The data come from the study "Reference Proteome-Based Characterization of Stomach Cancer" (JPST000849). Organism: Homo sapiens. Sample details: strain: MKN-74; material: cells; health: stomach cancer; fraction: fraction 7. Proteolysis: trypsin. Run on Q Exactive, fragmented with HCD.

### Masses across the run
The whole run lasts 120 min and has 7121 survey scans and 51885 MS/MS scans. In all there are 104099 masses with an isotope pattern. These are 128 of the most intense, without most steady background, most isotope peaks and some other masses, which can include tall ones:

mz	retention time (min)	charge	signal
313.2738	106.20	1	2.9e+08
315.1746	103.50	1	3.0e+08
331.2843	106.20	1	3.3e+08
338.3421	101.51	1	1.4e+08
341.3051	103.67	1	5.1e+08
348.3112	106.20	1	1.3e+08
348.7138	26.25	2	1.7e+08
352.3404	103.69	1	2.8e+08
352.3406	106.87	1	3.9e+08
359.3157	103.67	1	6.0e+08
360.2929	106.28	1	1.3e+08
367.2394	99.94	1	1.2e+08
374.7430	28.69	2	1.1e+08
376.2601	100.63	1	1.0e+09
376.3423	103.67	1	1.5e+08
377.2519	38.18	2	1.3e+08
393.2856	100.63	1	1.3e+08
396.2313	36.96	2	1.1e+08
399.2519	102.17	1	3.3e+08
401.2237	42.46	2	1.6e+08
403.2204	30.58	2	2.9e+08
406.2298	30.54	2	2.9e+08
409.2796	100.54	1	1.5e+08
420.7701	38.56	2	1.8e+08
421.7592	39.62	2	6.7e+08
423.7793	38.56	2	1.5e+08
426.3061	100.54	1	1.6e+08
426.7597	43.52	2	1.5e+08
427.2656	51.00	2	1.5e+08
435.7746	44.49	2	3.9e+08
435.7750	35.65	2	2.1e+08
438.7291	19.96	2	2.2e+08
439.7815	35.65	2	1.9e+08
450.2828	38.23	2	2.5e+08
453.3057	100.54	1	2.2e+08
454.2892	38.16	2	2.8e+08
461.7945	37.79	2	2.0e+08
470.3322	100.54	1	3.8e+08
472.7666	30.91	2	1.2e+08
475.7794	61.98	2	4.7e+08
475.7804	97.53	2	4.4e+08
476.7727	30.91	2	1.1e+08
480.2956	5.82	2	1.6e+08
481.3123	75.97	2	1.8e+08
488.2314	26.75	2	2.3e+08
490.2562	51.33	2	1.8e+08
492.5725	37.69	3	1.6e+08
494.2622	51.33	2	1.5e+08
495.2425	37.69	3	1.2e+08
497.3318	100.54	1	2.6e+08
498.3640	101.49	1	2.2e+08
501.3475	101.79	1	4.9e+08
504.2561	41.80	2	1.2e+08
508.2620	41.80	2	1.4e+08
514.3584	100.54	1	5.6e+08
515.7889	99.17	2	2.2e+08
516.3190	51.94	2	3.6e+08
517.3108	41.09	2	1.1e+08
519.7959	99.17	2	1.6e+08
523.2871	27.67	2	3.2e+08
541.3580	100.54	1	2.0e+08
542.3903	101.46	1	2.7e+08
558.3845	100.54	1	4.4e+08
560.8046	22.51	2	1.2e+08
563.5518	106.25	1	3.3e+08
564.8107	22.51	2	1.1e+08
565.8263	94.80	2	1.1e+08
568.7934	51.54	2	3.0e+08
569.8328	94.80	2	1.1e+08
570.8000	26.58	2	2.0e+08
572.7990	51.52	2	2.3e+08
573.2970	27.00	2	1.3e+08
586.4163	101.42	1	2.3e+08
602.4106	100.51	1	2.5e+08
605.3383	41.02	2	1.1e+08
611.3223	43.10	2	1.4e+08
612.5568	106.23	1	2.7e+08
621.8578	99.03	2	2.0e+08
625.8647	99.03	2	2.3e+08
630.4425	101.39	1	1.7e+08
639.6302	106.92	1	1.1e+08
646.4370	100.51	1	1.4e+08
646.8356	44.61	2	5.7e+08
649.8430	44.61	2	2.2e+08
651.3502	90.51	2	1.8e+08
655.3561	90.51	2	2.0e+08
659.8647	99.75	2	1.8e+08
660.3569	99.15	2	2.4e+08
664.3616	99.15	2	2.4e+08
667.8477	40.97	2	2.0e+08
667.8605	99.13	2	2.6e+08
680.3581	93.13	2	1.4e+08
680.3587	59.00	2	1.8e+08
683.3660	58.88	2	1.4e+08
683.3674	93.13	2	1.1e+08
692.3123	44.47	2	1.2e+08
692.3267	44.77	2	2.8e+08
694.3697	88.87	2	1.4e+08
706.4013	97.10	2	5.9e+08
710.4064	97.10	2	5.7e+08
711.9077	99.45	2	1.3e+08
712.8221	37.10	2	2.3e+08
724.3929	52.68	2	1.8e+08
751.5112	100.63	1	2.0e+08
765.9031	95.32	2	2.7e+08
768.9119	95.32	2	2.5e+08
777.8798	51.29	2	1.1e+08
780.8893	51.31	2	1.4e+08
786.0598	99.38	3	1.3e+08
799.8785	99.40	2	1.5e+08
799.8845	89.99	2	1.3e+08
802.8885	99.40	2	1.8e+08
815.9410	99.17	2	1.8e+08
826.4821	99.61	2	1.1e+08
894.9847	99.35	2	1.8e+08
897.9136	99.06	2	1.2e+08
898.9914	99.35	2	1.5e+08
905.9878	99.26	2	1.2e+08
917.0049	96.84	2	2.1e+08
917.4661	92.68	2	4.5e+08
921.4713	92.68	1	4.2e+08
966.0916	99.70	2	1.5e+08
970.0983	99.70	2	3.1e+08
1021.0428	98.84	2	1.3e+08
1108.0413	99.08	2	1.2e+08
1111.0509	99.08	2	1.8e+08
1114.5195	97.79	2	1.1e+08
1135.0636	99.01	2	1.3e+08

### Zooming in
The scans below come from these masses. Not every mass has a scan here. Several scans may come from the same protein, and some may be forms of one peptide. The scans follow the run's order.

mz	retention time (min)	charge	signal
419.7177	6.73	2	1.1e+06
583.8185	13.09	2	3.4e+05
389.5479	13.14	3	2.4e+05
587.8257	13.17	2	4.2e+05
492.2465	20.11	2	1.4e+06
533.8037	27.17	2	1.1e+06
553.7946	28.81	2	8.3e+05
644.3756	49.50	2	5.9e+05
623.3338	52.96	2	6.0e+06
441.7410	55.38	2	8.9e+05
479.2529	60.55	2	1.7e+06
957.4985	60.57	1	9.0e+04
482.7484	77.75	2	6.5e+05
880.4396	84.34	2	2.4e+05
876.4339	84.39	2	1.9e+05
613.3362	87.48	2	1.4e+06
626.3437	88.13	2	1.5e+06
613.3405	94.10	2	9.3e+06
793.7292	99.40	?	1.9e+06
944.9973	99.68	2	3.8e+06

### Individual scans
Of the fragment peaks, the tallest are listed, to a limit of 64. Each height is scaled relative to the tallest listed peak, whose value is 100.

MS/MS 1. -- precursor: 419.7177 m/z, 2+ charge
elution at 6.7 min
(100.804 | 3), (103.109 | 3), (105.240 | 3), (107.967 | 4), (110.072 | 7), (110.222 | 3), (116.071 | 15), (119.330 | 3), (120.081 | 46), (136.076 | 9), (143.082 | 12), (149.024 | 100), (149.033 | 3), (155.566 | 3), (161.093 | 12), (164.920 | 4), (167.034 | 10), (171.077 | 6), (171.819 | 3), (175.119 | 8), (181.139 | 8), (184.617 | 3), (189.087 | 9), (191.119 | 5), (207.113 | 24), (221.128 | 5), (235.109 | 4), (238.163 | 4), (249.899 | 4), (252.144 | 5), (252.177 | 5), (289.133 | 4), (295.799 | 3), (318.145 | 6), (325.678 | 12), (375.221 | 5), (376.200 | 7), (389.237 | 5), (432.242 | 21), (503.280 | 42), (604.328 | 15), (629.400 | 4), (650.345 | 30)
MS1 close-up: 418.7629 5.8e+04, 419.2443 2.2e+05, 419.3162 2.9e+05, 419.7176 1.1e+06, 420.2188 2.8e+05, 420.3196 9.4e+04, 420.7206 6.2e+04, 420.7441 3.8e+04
Sequence: STFAGHGR[Label:13C(6)]
Estimated confidence: 0.99
Ion assignments: 110.072: imm. H, 120.081: imm. F, 161.093: a2, 171.077: b2-H2O, 181.139: y1, 189.087: b2, 238.163: y2, 252.144: y5²⁺, 318.145: b3-H2O, 325.678: y6²⁺, 375.221: y3, 376.200: y7²⁺, 432.242: y4, 503.280: y5, 650.345: y6

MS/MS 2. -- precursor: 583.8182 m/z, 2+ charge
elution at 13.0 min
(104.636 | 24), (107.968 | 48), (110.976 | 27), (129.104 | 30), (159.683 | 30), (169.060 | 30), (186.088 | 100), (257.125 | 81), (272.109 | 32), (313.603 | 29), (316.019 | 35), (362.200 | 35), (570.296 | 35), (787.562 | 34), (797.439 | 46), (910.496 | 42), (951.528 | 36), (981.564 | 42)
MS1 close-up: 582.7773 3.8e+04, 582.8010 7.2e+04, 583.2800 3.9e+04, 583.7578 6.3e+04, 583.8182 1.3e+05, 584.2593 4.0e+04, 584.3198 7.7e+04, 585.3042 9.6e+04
Sequence: GQALQVHAGSAK
Estimated confidence: 0.90
Ion assignments: 129.104: y1-H2O, 169.060: b2-NH3, 186.088: b2, 257.125: b3, 362.200: y4, 570.296: y6, 797.439: y8, 910.496: y9, 981.564: y10

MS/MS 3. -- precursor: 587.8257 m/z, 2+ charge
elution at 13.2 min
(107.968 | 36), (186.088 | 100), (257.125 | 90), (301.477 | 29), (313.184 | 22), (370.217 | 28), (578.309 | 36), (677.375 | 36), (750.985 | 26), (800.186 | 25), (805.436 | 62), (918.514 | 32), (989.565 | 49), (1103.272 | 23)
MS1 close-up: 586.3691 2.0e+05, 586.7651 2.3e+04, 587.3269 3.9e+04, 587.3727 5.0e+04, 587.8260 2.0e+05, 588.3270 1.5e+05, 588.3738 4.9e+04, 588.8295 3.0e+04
Relative to scan 2, the neutral mass is about 8.01 Da heavier. The peaks in common include that scan's b2 and b3. Shifted by that mass: that scan's y4 to 370.217, y6 to 578.309, y9 to 918.514, y10 to 989.565.
Sequence: GQALQVHAGSAK[Label:13C(6)15N(2)]
Estimated confidence: 0.90
Ion assignments: 186.088: b2, 257.125: b3, 313.184: int QAL, 370.217: y4, 578.309: y6, 677.375: y7, 805.436: b8, 918.514: y9, 989.565: y10

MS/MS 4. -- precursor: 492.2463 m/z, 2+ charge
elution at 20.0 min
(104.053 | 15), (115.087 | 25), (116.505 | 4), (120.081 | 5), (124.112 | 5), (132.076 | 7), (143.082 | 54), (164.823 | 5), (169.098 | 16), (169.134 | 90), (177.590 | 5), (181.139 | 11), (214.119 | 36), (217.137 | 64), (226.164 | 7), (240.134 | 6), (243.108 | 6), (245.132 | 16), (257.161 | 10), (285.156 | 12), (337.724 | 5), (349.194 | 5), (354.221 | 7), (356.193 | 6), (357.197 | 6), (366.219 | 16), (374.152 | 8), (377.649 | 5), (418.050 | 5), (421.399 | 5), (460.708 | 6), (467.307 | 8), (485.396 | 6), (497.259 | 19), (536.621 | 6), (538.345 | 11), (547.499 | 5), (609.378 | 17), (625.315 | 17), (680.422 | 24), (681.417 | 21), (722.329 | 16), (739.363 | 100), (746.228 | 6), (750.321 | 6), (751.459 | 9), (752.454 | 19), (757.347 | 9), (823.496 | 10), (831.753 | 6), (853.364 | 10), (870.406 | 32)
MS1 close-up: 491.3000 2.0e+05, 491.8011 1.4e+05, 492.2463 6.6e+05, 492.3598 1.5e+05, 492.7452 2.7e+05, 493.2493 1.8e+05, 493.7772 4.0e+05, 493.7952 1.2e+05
Sequence: LMNQMNAR[Label:13C(6)]
Estimated confidence: 0.99
Ion assignments: 104.053: imm. M, 181.139: y1, 217.137: a2, 245.132: b2, 349.194: y3-NH3, 366.219: y3, 374.152: int MNQ, 497.259: y4, 625.315: y5, 722.329: y6-NH3, 739.363: y6, 870.406: y7

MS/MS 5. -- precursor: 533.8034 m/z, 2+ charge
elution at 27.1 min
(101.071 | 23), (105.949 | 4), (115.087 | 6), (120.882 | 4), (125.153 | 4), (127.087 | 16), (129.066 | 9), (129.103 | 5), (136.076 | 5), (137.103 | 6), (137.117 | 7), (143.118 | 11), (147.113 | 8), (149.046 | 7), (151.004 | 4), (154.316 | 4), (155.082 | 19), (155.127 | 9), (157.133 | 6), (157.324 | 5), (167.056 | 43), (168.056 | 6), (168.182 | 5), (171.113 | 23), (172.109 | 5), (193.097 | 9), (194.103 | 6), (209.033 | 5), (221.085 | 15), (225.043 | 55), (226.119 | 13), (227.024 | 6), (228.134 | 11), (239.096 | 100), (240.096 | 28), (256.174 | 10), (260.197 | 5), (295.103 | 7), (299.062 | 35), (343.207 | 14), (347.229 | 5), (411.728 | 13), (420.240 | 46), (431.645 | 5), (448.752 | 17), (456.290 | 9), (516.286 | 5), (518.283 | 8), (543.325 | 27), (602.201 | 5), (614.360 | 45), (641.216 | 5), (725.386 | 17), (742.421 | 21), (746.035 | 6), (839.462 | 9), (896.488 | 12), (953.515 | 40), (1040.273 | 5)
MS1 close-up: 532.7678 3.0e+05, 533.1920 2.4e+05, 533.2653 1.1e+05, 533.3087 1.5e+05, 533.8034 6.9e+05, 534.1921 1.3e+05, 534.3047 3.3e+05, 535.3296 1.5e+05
Sequence: LGGPQASLSTK[Label:13C(6)15N(2)]
Estimated confidence: 0.99
Ion assignments: 101.071: imm. Q, 137.117: y1-H2O, 143.118: a2, 155.127: y1, 171.113: b2, 228.134: b3, 256.174: y2, 343.207: y3, 411.728: y8-NH3²⁺, 420.240: y8²⁺, 448.752: y9²⁺, 456.290: y4, 543.325: y5, 614.360: y6, 725.386: y7-NH3, 742.421: y7, 839.462: y8, 896.488: y9, 953.515: y10

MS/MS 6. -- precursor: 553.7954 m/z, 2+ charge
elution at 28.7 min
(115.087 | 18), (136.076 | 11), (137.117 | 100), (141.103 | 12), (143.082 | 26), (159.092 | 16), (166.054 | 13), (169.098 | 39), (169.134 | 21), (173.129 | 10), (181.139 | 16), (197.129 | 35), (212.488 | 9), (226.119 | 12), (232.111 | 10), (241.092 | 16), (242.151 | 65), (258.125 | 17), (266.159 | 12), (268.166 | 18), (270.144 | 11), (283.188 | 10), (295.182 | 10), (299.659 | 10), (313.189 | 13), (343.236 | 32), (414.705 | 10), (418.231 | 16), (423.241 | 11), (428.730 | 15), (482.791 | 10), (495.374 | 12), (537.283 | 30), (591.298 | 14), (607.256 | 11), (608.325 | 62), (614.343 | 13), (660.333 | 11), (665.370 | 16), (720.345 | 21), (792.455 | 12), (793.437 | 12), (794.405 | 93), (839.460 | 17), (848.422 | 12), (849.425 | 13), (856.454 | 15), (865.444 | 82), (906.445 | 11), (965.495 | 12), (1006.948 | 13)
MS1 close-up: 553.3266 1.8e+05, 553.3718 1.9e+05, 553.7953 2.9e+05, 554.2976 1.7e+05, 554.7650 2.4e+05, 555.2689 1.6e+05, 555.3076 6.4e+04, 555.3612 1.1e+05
Sequence: AAVAWANQNR[Label:13C(6)]
Estimated confidence: 0.99
Ion assignments: 115.087: a2, 143.082: b2, 159.092: imm. W, 181.139: y1, 242.151: b3, 258.125: int AW, 295.182: y2, 313.189: b4, 423.241: y3, 537.283: y4, 591.298: y5-NH3, 608.325: y5, 794.405: y6, 848.422: y7-NH3, 865.444: y7

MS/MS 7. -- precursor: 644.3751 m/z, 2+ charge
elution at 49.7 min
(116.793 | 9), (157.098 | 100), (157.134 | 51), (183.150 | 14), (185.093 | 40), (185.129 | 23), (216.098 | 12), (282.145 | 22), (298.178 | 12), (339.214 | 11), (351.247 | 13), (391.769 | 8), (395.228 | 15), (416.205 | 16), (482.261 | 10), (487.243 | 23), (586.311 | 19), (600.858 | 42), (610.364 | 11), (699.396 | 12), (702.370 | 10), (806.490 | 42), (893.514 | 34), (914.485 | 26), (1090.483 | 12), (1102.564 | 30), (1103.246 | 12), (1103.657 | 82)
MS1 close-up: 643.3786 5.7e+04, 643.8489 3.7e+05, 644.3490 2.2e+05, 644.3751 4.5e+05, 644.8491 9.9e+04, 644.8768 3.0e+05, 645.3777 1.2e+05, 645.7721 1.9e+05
Sequence: SPPLSPVGTTPVK[Label:13C(6)15N(2)]
Estimated confidence: 0.99
Ion assignments: 157.098: a2, 185.093: b2, 282.145: b3, 298.178: int PLS, 351.247: y3, 395.228: b4, 482.261: b5, 600.858: y12²⁺, 610.364: y6, 806.490: y8, 893.514: y9, 1103.657: y11

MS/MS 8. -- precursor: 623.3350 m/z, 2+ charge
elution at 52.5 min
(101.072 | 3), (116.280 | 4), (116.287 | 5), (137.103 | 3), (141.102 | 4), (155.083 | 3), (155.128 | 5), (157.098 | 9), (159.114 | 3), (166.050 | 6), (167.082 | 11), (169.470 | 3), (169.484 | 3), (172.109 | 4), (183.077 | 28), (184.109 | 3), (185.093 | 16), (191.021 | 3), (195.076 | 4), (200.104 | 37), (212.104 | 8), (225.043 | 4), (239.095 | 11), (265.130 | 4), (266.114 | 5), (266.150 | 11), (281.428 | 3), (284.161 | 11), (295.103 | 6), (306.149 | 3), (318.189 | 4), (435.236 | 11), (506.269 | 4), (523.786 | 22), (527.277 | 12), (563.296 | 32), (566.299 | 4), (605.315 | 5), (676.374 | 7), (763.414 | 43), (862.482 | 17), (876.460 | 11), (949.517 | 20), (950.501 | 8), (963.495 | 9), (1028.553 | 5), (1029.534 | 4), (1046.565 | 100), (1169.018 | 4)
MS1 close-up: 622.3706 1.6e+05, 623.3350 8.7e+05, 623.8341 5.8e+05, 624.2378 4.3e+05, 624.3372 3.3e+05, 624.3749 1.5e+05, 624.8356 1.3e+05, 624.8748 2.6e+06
Sequence: AQPSVSLGAPYR
Estimated confidence: 0.99
Ion assignments: 101.072: imm. Q, 157.098: int PS-CO, 167.082: int PS-H2O, 172.109: a2, 183.077: b2-NH3, 185.093: int PS, 200.104: b2, 266.150: int PSV-H2O, 284.161: int PSV, 435.236: y3, 506.269: y4, 523.786: y10²⁺, 563.296: y5, 676.374: y6, 763.414: y7, 862.482: y8, 949.517: y9, 1028.553: y10-H2O, 1029.534: y10-NH3, 1046.565: y10

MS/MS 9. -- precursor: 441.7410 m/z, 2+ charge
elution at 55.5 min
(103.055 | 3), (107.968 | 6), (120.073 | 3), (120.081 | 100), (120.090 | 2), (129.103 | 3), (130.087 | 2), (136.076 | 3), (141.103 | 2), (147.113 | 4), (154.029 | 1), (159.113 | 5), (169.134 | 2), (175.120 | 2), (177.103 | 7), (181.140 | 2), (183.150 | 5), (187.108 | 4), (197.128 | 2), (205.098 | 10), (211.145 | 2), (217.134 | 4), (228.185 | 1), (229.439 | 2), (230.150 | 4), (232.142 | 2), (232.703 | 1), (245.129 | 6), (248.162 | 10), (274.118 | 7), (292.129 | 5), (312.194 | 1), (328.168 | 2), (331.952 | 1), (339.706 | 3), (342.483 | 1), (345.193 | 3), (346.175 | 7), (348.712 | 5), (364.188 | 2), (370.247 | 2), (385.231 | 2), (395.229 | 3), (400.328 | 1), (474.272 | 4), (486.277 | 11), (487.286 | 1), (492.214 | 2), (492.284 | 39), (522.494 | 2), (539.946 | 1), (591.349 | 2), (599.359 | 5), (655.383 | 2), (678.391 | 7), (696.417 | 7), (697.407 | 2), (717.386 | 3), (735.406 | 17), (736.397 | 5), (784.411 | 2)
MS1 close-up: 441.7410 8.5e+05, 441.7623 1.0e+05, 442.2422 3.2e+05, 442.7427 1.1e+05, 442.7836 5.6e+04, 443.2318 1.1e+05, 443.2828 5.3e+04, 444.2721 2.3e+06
Sequence: FGSVPFTK
Estimated confidence: 0.99
Ion assignments: 120.081: imm. F, 129.103: y1-H2O, 130.087: y1-NH3, 147.113: y1, 159.113: int SV-CO, 169.134: int VP-CO, 177.103: a2, 187.108: int SV, 197.128: int VP, 205.098: b2, 217.134: int PF-CO, 230.150: y2-H2O, 245.129: int PF, 248.162: y2, 274.118: b3-H2O, 292.129: b3, 328.168: int PFT-H2O, 346.175: int PFT, 395.229: y3, 474.272: y4-H2O, 492.284: y4, 591.349: y5, 678.391: y6, 717.386: y7-H2O, 735.406: y7

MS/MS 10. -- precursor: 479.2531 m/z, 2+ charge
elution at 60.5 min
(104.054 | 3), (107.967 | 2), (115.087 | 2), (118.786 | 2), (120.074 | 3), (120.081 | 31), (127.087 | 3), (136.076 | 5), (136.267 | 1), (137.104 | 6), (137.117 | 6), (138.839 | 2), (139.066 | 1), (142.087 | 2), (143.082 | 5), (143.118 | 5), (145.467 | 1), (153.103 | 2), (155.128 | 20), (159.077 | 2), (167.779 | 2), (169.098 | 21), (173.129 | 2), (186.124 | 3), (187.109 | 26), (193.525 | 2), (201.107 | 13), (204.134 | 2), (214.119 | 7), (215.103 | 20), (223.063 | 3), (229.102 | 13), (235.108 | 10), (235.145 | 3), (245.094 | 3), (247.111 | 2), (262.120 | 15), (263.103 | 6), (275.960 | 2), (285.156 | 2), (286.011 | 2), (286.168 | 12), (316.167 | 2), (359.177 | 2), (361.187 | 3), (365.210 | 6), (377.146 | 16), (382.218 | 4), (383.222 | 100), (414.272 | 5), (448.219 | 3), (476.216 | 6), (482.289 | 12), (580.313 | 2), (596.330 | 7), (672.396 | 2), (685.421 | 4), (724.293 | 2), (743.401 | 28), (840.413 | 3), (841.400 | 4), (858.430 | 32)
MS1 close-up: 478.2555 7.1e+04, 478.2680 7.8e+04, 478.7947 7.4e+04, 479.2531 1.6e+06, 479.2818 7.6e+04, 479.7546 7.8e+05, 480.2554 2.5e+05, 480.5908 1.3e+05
Sequence: VDFNVPMK[Label:13C(6)15N(2)]
Estimated confidence: 0.99
Ion assignments: 104.054: imm. M, 120.081: imm. F, 137.117: y1-H2O, 155.128: y1, 186.124: int NV-CO, 187.109: a2, 201.107: int PM-CO, 214.119: int NV, 215.103: b2, 229.102: int PM, 235.108: int DF-CO, 262.120: int FN, 263.103: int DF, 286.168: y2, 361.187: int FNV, 365.210: y3-H2O, 377.146: int DFN, 383.222: y3, 448.219: a4, 476.216: b4, 482.289: y4, 596.330: y5, 743.401: y6, 840.413: y7-H2O, 841.400: y7-NH3, 858.430: y7

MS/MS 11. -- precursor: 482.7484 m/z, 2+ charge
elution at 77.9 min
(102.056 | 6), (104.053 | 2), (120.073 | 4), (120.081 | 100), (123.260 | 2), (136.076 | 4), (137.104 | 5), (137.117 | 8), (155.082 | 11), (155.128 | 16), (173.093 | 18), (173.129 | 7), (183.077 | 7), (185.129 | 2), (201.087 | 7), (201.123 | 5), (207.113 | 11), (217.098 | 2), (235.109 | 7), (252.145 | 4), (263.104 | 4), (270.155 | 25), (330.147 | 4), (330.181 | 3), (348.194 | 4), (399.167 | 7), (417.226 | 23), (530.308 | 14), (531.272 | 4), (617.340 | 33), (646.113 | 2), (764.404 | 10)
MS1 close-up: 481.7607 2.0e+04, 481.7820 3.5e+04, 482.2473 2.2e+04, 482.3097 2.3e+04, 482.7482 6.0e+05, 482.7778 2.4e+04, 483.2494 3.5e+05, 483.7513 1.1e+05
Sequence: EAFSLFDK[Label:13C(6)15N(2)]
Estimated confidence: 0.99
Ion assignments: 102.056: a1, 120.081: imm. F, 137.117: y1-H2O, 155.128: y1, 173.093: a2, 173.129: int SL-CO, 183.077: b2-H2O, 201.087: b2, 201.123: int SL, 207.113: int FS-CO, 217.098: int FS-H2O, 235.109: int FS, 252.145: y2-H2O, 263.104: int FD, 270.155: y2, 330.147: b3-H2O, 330.181: int FSL-H2O, 348.194: int FSL, 417.226: y3, 530.308: y4, 617.340: y5, 764.404: y6

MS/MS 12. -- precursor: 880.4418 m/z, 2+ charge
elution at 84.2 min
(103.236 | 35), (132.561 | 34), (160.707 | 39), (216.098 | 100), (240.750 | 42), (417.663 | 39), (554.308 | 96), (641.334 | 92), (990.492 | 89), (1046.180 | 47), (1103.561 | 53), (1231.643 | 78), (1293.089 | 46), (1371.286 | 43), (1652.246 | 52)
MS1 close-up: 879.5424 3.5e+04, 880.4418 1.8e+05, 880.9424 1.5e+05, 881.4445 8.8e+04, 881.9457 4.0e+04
Sequence: SQANGAGALSYVSPNTSK[Label:13C(6)15N(2)]
Estimated confidence: 0.90
Ion assignments: 216.098: b2, 554.308: y5, 641.334: y6, 990.492: y9, 1103.561: y10, 1231.643: y12

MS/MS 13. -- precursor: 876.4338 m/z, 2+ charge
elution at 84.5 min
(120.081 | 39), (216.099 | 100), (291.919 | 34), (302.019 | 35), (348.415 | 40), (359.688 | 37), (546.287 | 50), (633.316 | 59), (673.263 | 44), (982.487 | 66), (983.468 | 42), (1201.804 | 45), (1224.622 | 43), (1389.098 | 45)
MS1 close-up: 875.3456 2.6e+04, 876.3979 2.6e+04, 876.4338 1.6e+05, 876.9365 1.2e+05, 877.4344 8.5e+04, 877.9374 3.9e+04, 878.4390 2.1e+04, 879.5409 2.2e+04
Against scan 12, this peptide measures about 8.02 Da lighter. Shared peaks include that scan's b2. Shifted by that mass: scan 12's y5 to 546.287, y6 to 633.316, y9 to 982.487.
Sequence: SQANGAGALSYVSPNTSK
Estimated confidence: 0.60
Ion assignments: 216.099: b2, 546.287: y5, 633.316: y6, 982.487: y9

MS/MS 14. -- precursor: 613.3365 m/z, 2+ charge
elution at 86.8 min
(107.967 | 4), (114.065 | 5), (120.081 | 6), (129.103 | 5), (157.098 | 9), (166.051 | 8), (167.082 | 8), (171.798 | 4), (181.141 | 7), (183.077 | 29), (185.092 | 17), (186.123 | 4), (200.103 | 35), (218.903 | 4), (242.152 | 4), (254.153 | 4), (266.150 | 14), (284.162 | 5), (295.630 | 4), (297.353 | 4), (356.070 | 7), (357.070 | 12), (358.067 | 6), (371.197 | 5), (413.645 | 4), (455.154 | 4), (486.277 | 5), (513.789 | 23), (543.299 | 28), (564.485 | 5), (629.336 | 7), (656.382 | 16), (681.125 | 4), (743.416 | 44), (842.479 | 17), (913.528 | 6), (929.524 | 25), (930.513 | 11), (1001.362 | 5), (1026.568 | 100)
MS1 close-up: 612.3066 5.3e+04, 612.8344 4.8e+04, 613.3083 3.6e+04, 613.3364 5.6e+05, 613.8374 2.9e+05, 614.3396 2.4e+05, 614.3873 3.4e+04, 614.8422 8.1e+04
Sequence: AQPSVSLGAAYR[Label:13C(6)]
Estimated confidence: 0.99
Ion assignments: 157.098: int PS-CO, 167.082: int PS-H2O, 181.141: y1, 183.077: b2-NH3, 185.092: int PS, 200.103: b2, 242.152: int LGA, 266.150: int PSV-H2O, 284.162: int PSV, 486.277: y4, 513.789: y10²⁺, 543.299: y5, 656.382: y6, 743.416: y7, 842.479: y8, 929.524: y9, 1026.568: y10

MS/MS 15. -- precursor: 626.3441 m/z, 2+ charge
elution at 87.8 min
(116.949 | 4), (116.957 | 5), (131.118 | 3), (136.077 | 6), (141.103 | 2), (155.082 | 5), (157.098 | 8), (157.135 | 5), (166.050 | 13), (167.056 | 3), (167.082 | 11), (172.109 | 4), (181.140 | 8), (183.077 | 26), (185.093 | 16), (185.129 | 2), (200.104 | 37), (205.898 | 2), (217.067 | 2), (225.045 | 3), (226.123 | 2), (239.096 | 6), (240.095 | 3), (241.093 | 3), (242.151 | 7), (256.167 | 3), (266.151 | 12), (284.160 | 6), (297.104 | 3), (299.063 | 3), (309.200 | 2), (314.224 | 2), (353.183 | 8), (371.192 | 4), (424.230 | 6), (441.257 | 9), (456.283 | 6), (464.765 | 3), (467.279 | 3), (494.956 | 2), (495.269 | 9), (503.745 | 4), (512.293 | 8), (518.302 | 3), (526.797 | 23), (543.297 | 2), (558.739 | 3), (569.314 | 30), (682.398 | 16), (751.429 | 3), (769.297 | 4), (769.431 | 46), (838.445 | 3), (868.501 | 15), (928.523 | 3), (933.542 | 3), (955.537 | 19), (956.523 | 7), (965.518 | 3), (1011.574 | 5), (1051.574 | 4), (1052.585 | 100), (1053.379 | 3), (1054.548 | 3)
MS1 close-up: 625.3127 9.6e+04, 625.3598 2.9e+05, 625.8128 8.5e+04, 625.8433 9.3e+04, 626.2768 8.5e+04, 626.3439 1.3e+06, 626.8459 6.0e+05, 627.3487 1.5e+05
Against scan 8, the neutral mass is about 6.02 Da heavier. Recurring here: scan 8's b2. Shifted by that mass: that scan's y3 to 441.257, y4 to 512.293, y5 to 569.314, y6 to 682.398, y7 to 769.431.
Sequence: AQPSVSLGAPYR[Label:13C(6)]
Estimated confidence: 0.99
Ion assignments: 136.077: imm. Y, 157.098: int PS-CO, 167.082: int PS-H2O, 172.109: a2, 181.140: y1, 183.077: b2-NH3, 185.093: int PS, 200.104: b2, 242.151: int LGA, 266.151: int PSV-H2O, 284.160: int PSV, 371.192: int PSVS, 424.230: y3-NH3, 441.257: y3, 495.269: y4-NH3, 512.293: y4, 526.797: y10²⁺, 569.314: y5, 682.398: y6, 751.429: y7-H2O, 769.431: y7, 868.501: y8, 955.537: y9, 1052.585: y10

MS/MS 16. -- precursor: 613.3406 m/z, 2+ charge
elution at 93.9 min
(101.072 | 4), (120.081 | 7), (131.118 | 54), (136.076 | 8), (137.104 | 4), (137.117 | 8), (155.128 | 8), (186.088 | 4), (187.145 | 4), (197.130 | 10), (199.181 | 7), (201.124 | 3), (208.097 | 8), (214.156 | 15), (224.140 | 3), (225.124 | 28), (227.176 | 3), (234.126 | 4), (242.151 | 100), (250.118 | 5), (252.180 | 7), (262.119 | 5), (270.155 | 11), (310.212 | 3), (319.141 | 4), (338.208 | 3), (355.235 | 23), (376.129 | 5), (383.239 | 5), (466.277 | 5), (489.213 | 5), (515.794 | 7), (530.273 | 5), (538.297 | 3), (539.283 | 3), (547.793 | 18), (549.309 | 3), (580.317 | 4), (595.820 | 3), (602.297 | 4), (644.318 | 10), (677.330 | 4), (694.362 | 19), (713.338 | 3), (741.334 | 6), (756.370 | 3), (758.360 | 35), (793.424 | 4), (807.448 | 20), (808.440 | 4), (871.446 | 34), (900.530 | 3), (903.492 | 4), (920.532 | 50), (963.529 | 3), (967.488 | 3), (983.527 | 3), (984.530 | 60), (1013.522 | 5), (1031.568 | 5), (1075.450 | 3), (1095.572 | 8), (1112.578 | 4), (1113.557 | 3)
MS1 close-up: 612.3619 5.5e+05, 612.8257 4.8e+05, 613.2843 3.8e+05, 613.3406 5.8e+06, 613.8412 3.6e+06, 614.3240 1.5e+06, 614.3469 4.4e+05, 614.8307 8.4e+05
Sequence: IQLINNM[Oxidation]LDK[Label:13C(6)15N(2)]
Estimated confidence: 0.99
Ion assignments: 101.072: imm. Q, 137.117: y1-H2O, 155.128: y1, 199.181: int LI-CO, 214.156: a2, 224.140: b2-H2O, 225.124: b2-NH3, 227.176: int LI, 242.151: b2, 270.155: y2, 338.208: b3-NH3, 355.235: b3, 376.129: int NNM[Oxidation], 383.239: y3, 466.277: y4-CH4SO, 489.213: int INNM[Oxidation], 530.273: y4, 547.793: y9-H2O²⁺, 580.317: y5-CH4SO, 644.318: y5, 694.362: y6-CH4SO, 741.334: y6-NH3, 758.360: y6, 807.448: y7-CH4SO, 871.446: y7, 920.532: y8-CH4SO, 984.530: y8, 1095.572: y9-NH3

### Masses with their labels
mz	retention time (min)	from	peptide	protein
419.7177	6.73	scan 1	STFAGHGR[Label:13C(6)]	GAA
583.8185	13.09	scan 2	GQALQVHAGSAK	DECR2
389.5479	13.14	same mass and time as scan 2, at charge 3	GQALQVHAGSAK	DECR2
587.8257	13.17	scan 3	GQALQVHAGSAK[Label:13C(6)15N(2)]	DECR2
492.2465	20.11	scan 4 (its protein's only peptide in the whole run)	LMNQMNAR[Label:13C(6)]	HSDL2 (rests on one peptide)
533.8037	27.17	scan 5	LGGPQASLSTK[Label:13C(6)15N(2)]	DECR2
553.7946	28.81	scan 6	AAVAWANQNR[Label:13C(6)]	EDC3
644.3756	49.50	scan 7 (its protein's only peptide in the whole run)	SPPLSPVGTTPVK[Label:13C(6)15N(2)]	C2orf49 (rests on one peptide)
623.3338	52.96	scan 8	AQPSVSLGAPYR	RBM14
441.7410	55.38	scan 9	FGSVPFTK	EXOC7
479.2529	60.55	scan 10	VDFNVPMK[Label:13C(6)15N(2)]	PGK1 (or a close relative)
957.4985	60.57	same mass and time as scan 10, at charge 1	VDFNVPMK[Label:13C(6)15N(2)]	PGK1 (or a close relative)
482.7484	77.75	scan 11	EAFSLFDK[Label:13C(6)15N(2)]	CALM1 (or a close relative)
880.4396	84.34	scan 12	SQANGAGALSYVSPNTSK[Label:13C(6)15N(2)]	PARN
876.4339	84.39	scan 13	SQANGAGALSYVSPNTSK (uncertain)	PARN, if the peptide is right
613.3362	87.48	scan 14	AQPSVSLGAAYR[Label:13C(6)]	RBM14
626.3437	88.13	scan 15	AQPSVSLGAPYR[Label:13C(6)]	RBM14
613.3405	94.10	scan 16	IQLINNM[Oxidation]LDK[Label:13C(6)15N(2)]	PGK1
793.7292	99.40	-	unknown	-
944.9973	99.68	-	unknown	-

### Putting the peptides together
- Scans 2, 3 and 5: 2 peptides of Peroxisomal 2,4-dienoyl-CoA reductase [(3E)-enoyl-CoA-producing] (DECR2, Q9NUI1). These scans cover residues 171-182 and 220-230 of its 292 residues.
- Scans 8, 14 and 15: 2 peptides of RNA-binding protein 14 (RBM14, Q96PK6). These scans cover residues 239-250 and 275-286 of its 669 residues.
- Scans 10 and 16: 2 peptides of Phosphoglycerate kinase 1 (PGK1, P00558). These scans cover residues 23-30 and 221-230 of its 417 residues. 1 of the peptides could also come from a close relative.